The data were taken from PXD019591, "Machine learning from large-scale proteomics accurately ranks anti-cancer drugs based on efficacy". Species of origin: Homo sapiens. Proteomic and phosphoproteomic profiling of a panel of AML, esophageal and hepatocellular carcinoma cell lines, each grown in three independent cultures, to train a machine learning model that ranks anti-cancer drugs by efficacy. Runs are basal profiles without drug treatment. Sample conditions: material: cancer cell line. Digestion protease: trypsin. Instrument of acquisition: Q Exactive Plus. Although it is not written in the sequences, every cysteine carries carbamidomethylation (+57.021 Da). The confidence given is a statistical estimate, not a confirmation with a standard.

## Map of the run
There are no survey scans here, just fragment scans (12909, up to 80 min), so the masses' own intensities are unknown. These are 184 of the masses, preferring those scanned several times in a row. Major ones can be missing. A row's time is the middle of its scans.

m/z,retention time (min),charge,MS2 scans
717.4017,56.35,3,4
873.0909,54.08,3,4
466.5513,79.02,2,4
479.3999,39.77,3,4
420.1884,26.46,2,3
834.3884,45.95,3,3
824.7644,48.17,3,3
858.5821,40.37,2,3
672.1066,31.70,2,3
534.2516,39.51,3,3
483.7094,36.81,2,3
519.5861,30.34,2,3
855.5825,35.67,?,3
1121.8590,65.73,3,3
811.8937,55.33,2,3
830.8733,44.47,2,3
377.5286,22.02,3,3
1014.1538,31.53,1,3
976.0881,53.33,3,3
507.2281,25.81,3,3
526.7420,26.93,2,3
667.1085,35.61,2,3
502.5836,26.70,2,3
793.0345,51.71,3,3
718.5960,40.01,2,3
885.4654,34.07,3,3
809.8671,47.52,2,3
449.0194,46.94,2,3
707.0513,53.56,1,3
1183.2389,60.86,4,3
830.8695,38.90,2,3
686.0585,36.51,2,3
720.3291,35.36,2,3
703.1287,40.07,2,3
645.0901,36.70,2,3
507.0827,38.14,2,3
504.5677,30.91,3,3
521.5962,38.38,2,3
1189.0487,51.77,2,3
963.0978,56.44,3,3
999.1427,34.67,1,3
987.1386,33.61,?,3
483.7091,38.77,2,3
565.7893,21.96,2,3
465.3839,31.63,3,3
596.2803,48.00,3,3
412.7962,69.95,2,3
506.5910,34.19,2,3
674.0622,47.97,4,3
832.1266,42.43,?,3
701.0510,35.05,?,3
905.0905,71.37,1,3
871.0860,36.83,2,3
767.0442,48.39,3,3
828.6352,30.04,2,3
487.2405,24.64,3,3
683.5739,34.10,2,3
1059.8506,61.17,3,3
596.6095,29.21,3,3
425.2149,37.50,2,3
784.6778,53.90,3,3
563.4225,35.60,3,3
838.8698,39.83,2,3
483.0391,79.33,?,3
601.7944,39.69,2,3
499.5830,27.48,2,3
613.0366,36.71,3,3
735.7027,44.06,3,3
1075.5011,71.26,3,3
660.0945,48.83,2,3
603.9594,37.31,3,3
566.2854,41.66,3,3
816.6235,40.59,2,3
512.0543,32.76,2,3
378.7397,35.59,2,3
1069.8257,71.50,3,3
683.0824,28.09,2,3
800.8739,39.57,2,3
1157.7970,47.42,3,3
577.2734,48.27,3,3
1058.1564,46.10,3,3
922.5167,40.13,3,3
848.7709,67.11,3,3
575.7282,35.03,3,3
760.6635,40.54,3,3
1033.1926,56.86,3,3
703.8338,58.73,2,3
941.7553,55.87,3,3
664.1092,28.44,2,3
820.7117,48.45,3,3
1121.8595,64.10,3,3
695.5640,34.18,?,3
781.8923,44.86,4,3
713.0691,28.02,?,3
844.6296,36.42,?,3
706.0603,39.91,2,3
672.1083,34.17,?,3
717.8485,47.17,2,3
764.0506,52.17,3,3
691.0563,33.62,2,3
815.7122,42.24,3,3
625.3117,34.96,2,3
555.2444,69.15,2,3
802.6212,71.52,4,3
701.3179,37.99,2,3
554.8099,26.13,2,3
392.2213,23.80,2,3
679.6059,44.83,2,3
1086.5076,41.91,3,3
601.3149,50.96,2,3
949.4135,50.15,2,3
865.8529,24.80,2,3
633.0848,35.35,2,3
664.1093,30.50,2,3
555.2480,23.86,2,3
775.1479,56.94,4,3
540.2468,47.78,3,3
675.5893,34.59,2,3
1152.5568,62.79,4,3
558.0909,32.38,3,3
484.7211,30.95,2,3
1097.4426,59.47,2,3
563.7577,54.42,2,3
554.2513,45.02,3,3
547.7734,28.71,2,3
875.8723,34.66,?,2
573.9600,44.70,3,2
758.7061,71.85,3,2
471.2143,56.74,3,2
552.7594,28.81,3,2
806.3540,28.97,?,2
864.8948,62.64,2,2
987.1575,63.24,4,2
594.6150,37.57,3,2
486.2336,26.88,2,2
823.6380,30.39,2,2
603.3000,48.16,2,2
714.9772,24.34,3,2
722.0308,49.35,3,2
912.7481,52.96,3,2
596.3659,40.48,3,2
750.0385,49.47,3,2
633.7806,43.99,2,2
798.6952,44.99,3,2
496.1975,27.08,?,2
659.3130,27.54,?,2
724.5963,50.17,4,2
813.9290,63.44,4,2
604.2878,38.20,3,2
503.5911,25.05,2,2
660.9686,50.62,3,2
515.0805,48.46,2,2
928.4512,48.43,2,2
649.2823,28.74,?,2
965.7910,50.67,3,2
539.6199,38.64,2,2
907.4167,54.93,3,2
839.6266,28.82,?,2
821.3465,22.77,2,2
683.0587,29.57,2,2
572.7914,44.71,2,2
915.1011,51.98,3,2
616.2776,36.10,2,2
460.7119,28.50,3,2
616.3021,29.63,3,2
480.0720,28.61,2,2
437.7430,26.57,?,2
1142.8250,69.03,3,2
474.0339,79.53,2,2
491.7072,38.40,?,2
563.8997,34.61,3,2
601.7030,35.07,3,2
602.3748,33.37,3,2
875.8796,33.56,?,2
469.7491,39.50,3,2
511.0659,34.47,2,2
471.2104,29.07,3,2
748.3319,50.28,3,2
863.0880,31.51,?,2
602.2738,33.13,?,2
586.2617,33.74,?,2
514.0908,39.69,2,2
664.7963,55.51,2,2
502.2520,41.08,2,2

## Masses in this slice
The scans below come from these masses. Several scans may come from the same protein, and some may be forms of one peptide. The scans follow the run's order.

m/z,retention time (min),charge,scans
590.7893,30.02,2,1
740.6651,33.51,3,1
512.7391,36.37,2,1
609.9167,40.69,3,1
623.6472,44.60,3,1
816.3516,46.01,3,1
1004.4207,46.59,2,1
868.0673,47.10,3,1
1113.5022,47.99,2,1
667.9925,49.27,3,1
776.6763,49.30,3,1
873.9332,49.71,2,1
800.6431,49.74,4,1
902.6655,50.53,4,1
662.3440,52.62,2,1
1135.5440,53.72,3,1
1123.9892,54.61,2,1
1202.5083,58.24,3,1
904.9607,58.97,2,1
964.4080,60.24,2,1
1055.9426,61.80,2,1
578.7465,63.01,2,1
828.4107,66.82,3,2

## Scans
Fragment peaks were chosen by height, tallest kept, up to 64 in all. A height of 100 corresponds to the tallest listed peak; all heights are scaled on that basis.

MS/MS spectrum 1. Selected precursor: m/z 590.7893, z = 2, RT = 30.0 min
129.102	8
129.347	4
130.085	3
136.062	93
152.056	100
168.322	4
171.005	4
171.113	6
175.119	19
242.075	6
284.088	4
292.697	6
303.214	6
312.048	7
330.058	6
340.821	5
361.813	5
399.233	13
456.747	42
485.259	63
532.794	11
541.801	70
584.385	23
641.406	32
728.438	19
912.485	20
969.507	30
Matched peaks: 175.119 y1, 303.214 y2, 584.385 y5, 292.697 y5++, 641.406 y6, 728.438 y7, 171.113 b2, 399.233 y8-H3PO4++, 912.485 y9-H3PO4, 456.747 y9-H3PO4++, 969.507 y10-H3PO4, 485.259 y10-H3PO4++, 541.801 parent-H3PO4++
Interpretation: LGDS[Phospho]SGPALKR
Chance of being right: 98%
Protein: Septin-9 (SEPTIN9, Q9UHD8)

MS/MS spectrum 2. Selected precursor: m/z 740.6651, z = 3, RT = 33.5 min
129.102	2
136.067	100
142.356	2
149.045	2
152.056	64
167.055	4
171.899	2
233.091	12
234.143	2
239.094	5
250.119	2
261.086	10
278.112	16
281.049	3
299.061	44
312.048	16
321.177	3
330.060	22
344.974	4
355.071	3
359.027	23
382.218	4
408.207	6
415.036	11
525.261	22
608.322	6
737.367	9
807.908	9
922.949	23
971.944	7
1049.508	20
Matched peaks: 234.143 y2, 321.177 y3, 408.207 y4, 608.322 y6, 737.367 y7, 1049.508 y10, 525.261 y10++, 971.944 y18++, 278.112 b2, 129.102 y1-H2O, 807.908 y16-H3PO4++, 922.949 y18-H3PO4++, 261.086 b2-NH3, 250.119 a2
Interpretation: YNTEGRVS[Phospho]PSPSQESLSSSK
Chance of being right: 70%
Other candidates: YNTEGRVSPS[Phospho]PSQESLSSSK 20%
Protein: WD repeat-containing protein 44 (WDR44, Q5JSH3)

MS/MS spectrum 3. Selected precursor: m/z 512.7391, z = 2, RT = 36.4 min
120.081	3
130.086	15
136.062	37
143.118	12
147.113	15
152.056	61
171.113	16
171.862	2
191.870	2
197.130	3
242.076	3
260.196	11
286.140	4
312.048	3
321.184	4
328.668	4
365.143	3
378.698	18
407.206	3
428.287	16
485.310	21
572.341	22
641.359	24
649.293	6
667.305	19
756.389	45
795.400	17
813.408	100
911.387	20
Relative to scan 1, this peptide measures about 156.10 Da lighter. The peaks in common include that scan's b2. Shifted by that mass: that scan's y2 to 147.113 (y1 here), y5 to 428.287 (y4 here), y6 to 485.310 (y5 here), y7 to 572.341 (y6 here).
Matched peaks: 147.113 y1, 260.196 y2, 428.287 y4, 485.310 y5, 572.341 y6, 911.387 y9, 171.113 b2, 286.140 b3, 130.086 y1-NH3, 641.359 y7-H3PO4, 321.184 y7-H3PO4++, 756.389 y8-H3PO4, 378.698 y8-H3PO4++, 813.408 y9-H3PO4, 407.206 y9-H3PO4++, 667.305 b8-H3PO4, 143.118 a2
Interpretation: LGDS[Phospho]SGPALK
Chance of being right: 95%
Protein: Septin-9 (SEPTIN9, Q9UHD8)

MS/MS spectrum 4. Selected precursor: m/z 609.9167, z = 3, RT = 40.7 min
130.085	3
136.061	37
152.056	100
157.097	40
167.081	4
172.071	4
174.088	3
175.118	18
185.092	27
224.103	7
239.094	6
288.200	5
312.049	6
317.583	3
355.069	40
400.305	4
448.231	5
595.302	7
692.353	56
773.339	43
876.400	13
Matched peaks: 175.118 y1, 288.200 y2, 448.231 y3, 595.302 y4, 692.353 y5, 185.092 b2, 876.400 y7-H3PO4, 773.339 y13-H3PO4++, 167.081 b2-H2O, 157.097 a2
Interpretation: SPSSQETHDS[Phospho]PFCLR
Chance of being right: 95%
Protein: DEP domain-containing mTOR-interacting protein (DEPTOR, Q8TB45)

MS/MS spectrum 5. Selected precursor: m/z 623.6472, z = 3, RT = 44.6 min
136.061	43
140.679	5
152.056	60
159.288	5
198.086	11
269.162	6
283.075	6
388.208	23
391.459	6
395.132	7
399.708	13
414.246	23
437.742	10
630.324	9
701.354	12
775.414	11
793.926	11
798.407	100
Matched peaks: 414.246 y4, 630.324 y6, 701.354 y7, 798.407 y8, 399.708 y8++, 395.132 b3, 198.086 b2-H3PO4, 775.414 b7-H3PO4, 388.208 b7-H3PO4++, 437.742 b8-H3PO4++
Interpretation: S[Phospho]QVLVEHVVPASEPAAR
Chance of being right: 99%
Protein: Protein naked cuticle homolog 2 (NKD2, Q969F2)

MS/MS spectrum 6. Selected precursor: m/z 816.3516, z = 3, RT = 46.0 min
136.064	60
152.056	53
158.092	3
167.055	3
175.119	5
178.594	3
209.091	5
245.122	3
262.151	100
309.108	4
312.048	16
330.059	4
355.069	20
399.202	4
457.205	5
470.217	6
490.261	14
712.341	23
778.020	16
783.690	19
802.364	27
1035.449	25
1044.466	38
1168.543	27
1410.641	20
Matched peaks: 175.119 y1, 262.151 y2, 490.261 y4, 209.091 b2, 712.341 b6, 1168.543 b10, 1410.641 b12, 158.092 y1-NH3, 245.122 y2-NH3, 802.364 y7-H3PO4, 470.217 y8-H3PO4++, 1044.466 b18-H3PO4++, 783.690 parent-H3PO4+++, 457.205 int. PPFD
Interpretation: [Gln->pyro-Glu]-QPYPSRPPFDNQHS[Phospho]QDLDSR
Chance of being right: 90%
Protein: Tight junction protein 1 (TJP1, Q07157)

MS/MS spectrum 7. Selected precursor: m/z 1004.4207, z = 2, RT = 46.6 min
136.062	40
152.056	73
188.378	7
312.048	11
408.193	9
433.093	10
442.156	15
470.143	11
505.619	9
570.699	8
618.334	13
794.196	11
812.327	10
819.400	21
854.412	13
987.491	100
Matched peaks: 408.193 y3, 618.334 y5, 819.400 y8, 987.491 y10, 854.412 y18-H3PO4++, 442.156 int. PDGGD
Interpretation: SDPDGGDS[Phospho]PLPASGGPLTCK
Chance of being right: 85%
Other candidates: other 15%
Protein: Zinc finger protein 687 (ZNF687, Q8N1G0)

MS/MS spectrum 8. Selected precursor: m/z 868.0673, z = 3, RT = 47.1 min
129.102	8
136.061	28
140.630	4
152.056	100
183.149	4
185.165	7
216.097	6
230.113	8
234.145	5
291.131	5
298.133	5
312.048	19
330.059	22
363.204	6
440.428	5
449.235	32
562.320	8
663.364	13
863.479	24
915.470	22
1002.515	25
Matched peaks: 234.145 y2, 449.235 y4, 562.320 y5, 663.364 y6, 863.479 y8, 129.102 y1-H2O, 185.165 a2
Interpretation: VLS[Phospho]RNSADDEELTNDSLTLSQSK
Chance of being right: 20%
Other candidates: VLSRNS[Phospho]ADDEELTNDSLTLSQSK 20%; VLSRNSADDEELT[Phospho]NDSLTLSQSK 15%; other 45%
Protein: PHD finger protein 14 (PHF14, O94880), if the peptide is right

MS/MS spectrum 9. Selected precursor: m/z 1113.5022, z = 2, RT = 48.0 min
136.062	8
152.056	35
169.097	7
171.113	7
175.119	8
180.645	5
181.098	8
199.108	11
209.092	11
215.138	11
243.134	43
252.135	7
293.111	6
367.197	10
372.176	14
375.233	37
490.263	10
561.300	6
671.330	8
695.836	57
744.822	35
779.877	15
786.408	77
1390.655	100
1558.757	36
Matched peaks: 175.119 y1, 375.233 y3, 490.263 y4, 561.300 y5, 786.408 y7, 744.822 y13++, 243.134 b2, 372.176 b3, 1390.655 y13-H3PO4, 695.836 y13-H3PO4++, 1558.757 y15-H3PO4, 779.877 y15-H3PO4++, 215.138 a2, 169.097 int. PA, 171.113 int. PT-CO, 181.098 int. PT-H2O, 199.108 int. PT, 367.197 int. PTPA
Interpretation: LEEPTPAPSTSYS[Phospho]PQADSLR
Chance of being right: 75%
Other candidates: LEEPTPAPSTS[Phospho]YSPQADSLR 10%; other 15%
Protein: Tight junction protein 1 (TJP1, Q07157)

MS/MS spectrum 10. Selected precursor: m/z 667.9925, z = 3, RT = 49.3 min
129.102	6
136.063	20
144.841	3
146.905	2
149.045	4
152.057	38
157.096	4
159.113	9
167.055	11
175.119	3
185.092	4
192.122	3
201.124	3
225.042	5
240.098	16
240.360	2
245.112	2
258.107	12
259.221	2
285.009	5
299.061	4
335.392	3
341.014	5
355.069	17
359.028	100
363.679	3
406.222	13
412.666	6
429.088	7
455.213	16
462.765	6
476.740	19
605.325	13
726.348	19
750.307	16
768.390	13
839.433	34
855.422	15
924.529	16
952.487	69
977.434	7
Matched peaks: 605.325 y6, 768.390 y7, 855.422 y8, 952.487 y9, 476.740 y9++, 201.124 b2, 412.666 b7++, 129.102 y1-H2O, 726.348 b7-H3PO4, 363.679 b7-H3PO4++, 839.433 b8-H3PO4
Interpretation: LSGS[Phospho]RQDLIPSYSLGSNK
Chance of being right: 75%
Other candidates: LS[Phospho]GSRQDLIPSYSLGSNK 15%
Protein: Kinesin-like protein KIF13B (KIF13B, Q9NQT8)

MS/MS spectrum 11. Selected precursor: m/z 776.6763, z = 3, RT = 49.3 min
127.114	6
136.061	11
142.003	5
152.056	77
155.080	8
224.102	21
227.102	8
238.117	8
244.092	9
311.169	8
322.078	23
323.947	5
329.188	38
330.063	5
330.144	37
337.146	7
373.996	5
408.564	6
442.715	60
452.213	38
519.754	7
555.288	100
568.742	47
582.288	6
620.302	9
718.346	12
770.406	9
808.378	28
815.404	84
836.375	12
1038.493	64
Matched peaks: 329.188 y3, 555.288 y5, 718.346 y6, 815.404 y7, 568.742 y10++, 244.092 b3, 582.288 b7, 808.378 b9, 442.715 y8-H3PO4++, 1038.493 y10-H3PO4, 519.754 y10-H3PO4++, 155.080 int. GP, 227.102 int. PE, 322.078 int. PGS[Phospho], 452.213 int. PAGPE
Interpretation: AN[Deamidated]GLPAGPEPASEPGS[Phospho]PYPEGPR
Chance of being right: 90%
Protein: Pleckstrin homology domain-containing family A member 6 (PLEKHA6, Q9Y2H5)

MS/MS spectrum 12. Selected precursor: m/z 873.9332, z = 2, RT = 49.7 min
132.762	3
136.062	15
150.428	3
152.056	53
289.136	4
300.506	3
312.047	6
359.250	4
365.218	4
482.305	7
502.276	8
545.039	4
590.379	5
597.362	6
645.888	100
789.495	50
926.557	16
Matched peaks: 482.305 y4, 789.495 y7, 926.557 y8, 597.362 y11++, 645.888 y12++, 365.218 int. PPAV, 502.276 int. PPAVH
Interpretation: S[Phospho]SSDPPAVHPPLPPLR
Chance of being right: 45%
Other candidates: SSS[Phospho]DPPAVHPPLPPLR 30%; SS[Phospho]SDPPAVHPPLPPLR 15%
Protein: Arf-GAP with SH3 domain, ANK repeat and PH domain-containing protein 2 (ASAP2, O43150)

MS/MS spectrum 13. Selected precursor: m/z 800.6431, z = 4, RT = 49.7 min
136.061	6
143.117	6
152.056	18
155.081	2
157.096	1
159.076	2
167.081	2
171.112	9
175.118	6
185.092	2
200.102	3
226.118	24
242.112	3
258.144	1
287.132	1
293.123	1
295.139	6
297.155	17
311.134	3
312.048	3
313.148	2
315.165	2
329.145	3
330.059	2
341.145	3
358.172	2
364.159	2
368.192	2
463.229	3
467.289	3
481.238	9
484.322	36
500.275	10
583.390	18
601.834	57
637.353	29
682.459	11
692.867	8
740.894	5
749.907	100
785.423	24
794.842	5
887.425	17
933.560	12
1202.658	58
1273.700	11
Matched peaks: 175.118 y1, 484.322 y4, 583.390 y5, 682.459 y6, 933.560 y8, 467.289 y8++, 1202.658 y11, 601.834 y11++, 1273.700 y12, 637.353 y12++, 749.907 y14++, 500.275 y14+++, 785.423 y15++, 171.112 b2, 258.144 b3, 315.165 b4, 692.867 y13-NH3++, 297.155 b4-H2O, 481.238 b6-H2O, 143.117 a2, 155.081 int. GP, 157.096 int. PS-CO, 159.076 int. AS, 167.081 int. PS-H2O, 185.092 int. PS, 200.102 int. AQ, 226.118 int. PQ, 242.112 int. SGP, 287.132 int. QSA, 295.139 int. PQS-H2O, 313.148 int. PQS, 329.145 int. SGPS, 341.145 int. PGEG, 358.172 int. SAQA, 368.192 int. AQAP
Interpretation: VASGPSPGEGIS[Phospho]PQSAQAPQAPGDNHVVPVLR
Chance of being right: 45%
Other candidates: VASGPS[Phospho]PGEGISPQSAQAPQAPGDNHVVPVLR 30%; VASGPSPGEGISPQS[Phospho]AQAPQAPGDNHVVPVLR 10%
Protein: Major vault protein (MVP, Q14764)

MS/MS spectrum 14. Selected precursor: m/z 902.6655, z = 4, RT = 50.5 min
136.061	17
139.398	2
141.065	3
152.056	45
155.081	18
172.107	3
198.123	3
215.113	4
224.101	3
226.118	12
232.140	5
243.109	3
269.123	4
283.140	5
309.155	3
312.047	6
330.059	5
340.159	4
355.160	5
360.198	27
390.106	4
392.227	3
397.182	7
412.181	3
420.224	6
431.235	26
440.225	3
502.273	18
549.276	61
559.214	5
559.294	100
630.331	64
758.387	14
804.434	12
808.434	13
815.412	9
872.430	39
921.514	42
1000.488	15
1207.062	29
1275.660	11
Matched peaks: 232.140 y2, 360.198 y4, 431.235 y5, 502.273 y6, 559.294 y7, 630.331 y8, 758.387 y10, 815.412 y11, 872.430 y12, 1000.488 y14, 549.276 y15++, 808.434 b7, 921.514 b8, 1275.660 b12, 215.113 y2-NH3, 1207.062 b25-H3PO4++, 155.081 int. PG, 226.118 int. PGA, 243.109 int. GAGG, 283.140 int. PGAG, 340.159 int. PGAGG, 355.160 int. PGAE, 397.182 int. PGAGGG, 412.181 int. PGAEG
Interpretation: ESPRPLQLPGAEGPAIS[Phospho]DGEEGGGEPGAGGGAAGAAGAGR
Chance of being right: 90%
Protein: La-related protein 1 (LARP1, Q6PKG0)

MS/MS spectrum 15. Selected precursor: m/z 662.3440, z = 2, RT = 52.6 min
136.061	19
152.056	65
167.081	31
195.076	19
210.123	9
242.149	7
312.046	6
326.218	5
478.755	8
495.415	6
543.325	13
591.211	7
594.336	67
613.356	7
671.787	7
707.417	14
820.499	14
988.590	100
Matched peaks: 594.336 y6, 707.417 y7, 820.499 y8, 988.590 y10, 543.325 y11++, 613.356 parent-H3PO4++
Interpretation: AS[Phospho]PPALLPGPAPR
Chance of being right: 90%
Protein: Ankyrin repeat domain-containing protein SOWAHB (SOWAHB, A6NEL2)

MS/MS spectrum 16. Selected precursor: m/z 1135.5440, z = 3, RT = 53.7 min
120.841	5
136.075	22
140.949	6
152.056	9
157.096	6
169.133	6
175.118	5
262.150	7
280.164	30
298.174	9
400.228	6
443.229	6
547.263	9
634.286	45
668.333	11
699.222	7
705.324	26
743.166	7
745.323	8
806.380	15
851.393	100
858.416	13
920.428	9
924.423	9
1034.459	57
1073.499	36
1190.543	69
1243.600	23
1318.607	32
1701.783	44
Matched peaks: 175.118 y1, 262.150 y2, 547.263 y5, 634.286 y6, 705.324 y7, 806.380 y8, 920.428 y9, 1034.459 y10, 1190.543 y12, 1318.607 y13, 1701.783 y18, 851.393 y18++, 1243.600 b14, 924.423 y19-NH3++, 157.096 int. GV, 280.164 int. PVT-H2O, 298.174 int. PVT, 136.075 Y immonium
Interpretation: GIPGFGNTGNISGAPVTYPSAGAQGVNNTASGNNSR
Chance of being right: 90%
Protein: ATP-dependent RNA helicase DDX42 (DDX42, Q86XP3)

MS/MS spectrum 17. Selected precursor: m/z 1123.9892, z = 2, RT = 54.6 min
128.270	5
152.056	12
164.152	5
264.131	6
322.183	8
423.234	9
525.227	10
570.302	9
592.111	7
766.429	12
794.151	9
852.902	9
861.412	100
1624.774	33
Matched peaks: 322.183 y2, 423.234 y3, 570.302 y4, 766.429 y6, 1624.774 y15, 861.412 y16++, 852.902 y16-NH3++, 525.227 b6-H3PO4
Interpretation: GTEAS[Phospho]PPQNNSGSSSPVFTFR
Chance of being right: 80%
Other candidates: GT[Phospho]EASPPQNNSGSSSPVFTFR 10%
Protein: Calmodulin-regulated spectrin-associated protein 3 (CAMSAP3, Q9P1Y5)

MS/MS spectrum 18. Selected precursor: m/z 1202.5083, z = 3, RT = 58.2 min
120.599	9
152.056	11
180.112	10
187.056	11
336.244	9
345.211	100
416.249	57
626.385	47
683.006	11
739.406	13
Matched peaks: 345.211 y3, 416.249 y4, 626.385 y6
Interpretation: YMAENPTAGVVQEEEEDNLEYDS[Phospho]DGNPIAPTK
Chance of being right: 35%
Other candidates: YMAENPTAGVVQEEEEDNLEY[Phospho]DSDGNPIAPTK 15%; YMAENPT[Phospho]AGVVQEEEEDNLEYDSDGNPIAPTK 10%; other 40%
Protein: ATP-dependent RNA helicase DDX42 (DDX42, Q86XP3), if the peptide is right

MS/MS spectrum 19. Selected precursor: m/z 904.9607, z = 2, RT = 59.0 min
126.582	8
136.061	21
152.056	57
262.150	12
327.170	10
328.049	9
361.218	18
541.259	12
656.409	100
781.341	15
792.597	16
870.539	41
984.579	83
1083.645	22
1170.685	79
Matched peaks: 262.150 y2, 361.218 y3, 656.409 y6, 870.539 y8, 984.579 y9, 1083.645 y10, 1170.685 y11, 541.259 b6-H3PO4
Interpretation: TLS[Phospho]ADASVNTLPVVVSR
Chance of being right: 50%
Other candidates: T[Phospho]LSADASVNTLPVVVSR 40%
Protein: La-related protein 4B (LARP4B, Q92615)

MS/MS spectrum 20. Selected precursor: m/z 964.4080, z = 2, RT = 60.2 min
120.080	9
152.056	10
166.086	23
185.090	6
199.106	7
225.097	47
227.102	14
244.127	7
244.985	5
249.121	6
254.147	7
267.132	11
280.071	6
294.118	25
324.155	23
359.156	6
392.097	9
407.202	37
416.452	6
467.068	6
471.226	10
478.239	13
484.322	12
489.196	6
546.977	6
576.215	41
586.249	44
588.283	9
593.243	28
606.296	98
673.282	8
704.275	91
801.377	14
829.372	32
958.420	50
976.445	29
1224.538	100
Matched peaks: 166.086 y1, 267.132 y2, 1224.538 y11, 225.097 b2, 392.097 b3, 576.215 b5, 704.275 b6, 249.121 y2-H2O, 294.118 b3-H3PO4, 407.202 b4-H3PO4, 478.239 b5-H3PO4, 606.296 b6-H3PO4, 199.106 int. PE-CO, 227.102 int. PE, 244.127 int. SGV, 324.155 int. PPE, 359.156 int. DSGV, 471.226 int. PPEF, 489.196 int. PEFD, 586.249 int. PPEFD, 673.282 int. PPEFDS, 120.080 F immonium
Interpretation: SHS[Phospho]LAQPPEFDSGVETF
Chance of being right: 85%
Other candidates: other 15%
Protein: Tight junction protein 1 (TJP1, Q07157)

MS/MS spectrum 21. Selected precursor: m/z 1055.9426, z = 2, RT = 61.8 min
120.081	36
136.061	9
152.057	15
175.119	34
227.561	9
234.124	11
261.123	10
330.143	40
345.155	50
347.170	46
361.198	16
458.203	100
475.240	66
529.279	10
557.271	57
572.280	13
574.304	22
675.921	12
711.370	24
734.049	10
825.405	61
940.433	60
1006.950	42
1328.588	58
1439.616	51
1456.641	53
Matched peaks: 175.119 y1, 361.198 y2, 475.240 y3, 574.304 y4, 711.370 y5, 825.405 y6, 940.433 y7, 1328.588 y10, 1456.641 y11, 261.123 b2, 330.143 b3-H3PO4, 458.203 b4-H3PO4, 557.271 b5-H3PO4, 1439.616 b12-H3PO4, 1006.950 parent-H3PO4++, 120.081 F immonium
Interpretation: [Acetyl]-AFS[Phospho]QVQCLDDNHVNWR
Chance of being right: 99%
Protein: Protein FAM83G (FAM83G, A6ND36)

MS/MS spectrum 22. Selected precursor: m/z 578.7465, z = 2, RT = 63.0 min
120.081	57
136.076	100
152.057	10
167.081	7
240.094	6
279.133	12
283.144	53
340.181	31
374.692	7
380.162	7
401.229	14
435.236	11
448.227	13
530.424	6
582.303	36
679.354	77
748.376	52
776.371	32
Matched peaks: 279.133 y2, 435.236 y3, 582.303 y4, 679.354 y5, 340.181 y5++, 748.376 y6-H3PO4, 374.692 y6-H3PO4++, 448.227 y7-H3PO4++, 380.162 b3-H3PO4, 283.144 a2, 401.229 int. PFR, 120.081 F immonium, 136.076 Y immonium
Interpretation: YFS[Phospho]PFRPY
Chance of being right: 98%
Protein: Serine/arginine-rich splicing factor 9 (SRSF9, Q13242)

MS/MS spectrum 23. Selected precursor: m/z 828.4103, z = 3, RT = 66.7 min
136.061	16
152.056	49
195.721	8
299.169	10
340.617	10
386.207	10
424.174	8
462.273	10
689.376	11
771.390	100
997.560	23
Matched peaks: 462.273 y4, 771.390 y7, 386.207 y7++, 997.560 y9
Interpretation: [Acetyl]-GSASPGLSSVS[Phospho]PSHLLLPPDTVSR
Chance of being right: 20%
Other candidates: [Acetyl]-GSAS[Phospho]PGLSSVSPSHLLLPPDTVSR 20%; [Acetyl]-GSASPGLSSVSPS[Phospho]HLLLPPDTVSR 5%; other 55%
Protein: SAM pointed domain-containing Ets transcription factor (SPDEF, O95238), if the peptide is right

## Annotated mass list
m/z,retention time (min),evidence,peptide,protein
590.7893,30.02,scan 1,LGDS[Phospho]SGPALKR,SEPTIN9
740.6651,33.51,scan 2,YNTEGRVS[Phospho]PSPSQESLSSSK (site uncertain),WDR44
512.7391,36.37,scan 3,LGDS[Phospho]SGPALK,SEPTIN9
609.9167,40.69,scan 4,SPSSQETHDS[Phospho]PFCLR,DEPTOR
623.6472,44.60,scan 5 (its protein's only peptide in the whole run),S[Phospho]QVLVEHVVPASEPAAR,NKD2 (rests on one peptide)
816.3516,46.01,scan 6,[Gln->pyro-Glu]-QPYPSRPPFDNQHS[Phospho]QDLDSR,TJP1
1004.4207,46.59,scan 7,SDPDGGDS[Phospho]PLPASGGPLTCK,ZNF687
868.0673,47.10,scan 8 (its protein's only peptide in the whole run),VLS[Phospho]RNSADDEELTNDSLTLSQSK (only a guess),"PHF14, if the peptide is right (rests on one peptide)"
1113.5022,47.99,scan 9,LEEPTPAPSTSYS[Phospho]PQADSLR (site uncertain),TJP1
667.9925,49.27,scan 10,LSGS[Phospho]RQDLIPSYSLGSNK (site uncertain),KIF13B
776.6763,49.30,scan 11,AN[Deamidated]GLPAGPEPASEPGS[Phospho]PYPEGPR,PLEKHA6
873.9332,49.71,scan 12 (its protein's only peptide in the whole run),S[Phospho]SSDPPAVHPPLPPLR (site uncertain),ASAP2 (rests on one peptide)
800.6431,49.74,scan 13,VASGPSPGEGIS[Phospho]PQSAQAPQAPGDNHVVPVLR (site uncertain),MVP
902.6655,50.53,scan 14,ESPRPLQLPGAEGPAIS[Phospho]DGEEGGGEPGAGGGAAGAAGAGR,LARP1
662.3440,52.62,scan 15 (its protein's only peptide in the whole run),AS[Phospho]PPALLPGPAPR,SOWAHB (rests on one peptide)
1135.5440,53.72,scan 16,GIPGFGNTGNISGAPVTYPSAGAQGVNNTASGNNSR,DDX42
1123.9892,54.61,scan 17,GTEAS[Phospho]PPQNNSGSSSPVFTFR (site uncertain),CAMSAP3
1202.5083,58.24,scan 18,YMAENPTAGVVQEEEEDNLEYDS[Phospho]DGNPIAPTK (only a guess),"DDX42, if the peptide is right"
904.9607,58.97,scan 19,TLS[Phospho]ADASVNTLPVVVSR (site uncertain),LARP4B
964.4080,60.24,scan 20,SHS[Phospho]LAQPPEFDSGVETF,TJP1
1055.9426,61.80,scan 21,[Acetyl]-AFS[Phospho]QVQCLDDNHVNWR,FAM83G
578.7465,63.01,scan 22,YFS[Phospho]PFRPY,SRSF9
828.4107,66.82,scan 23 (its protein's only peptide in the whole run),[Acetyl]-GSASPGLSSVS[Phospho]PSHLLLPPDTVSR (only a guess),"SPDEF, if the peptide is right (rests on one peptide)"

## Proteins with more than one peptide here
- Scans 1 and 3: 2 peptides of Septin-9 (SEPTIN9, Q9UHD8). These scans cover residues 19-29 of its 586 residues.
- Scans 6, 9 and 20: 3 peptides of Tight junction protein 1 (TJP1, Q07157). These scans cover residues 956-975, 1098-1117 and 1577-1593 of its 1748 residues.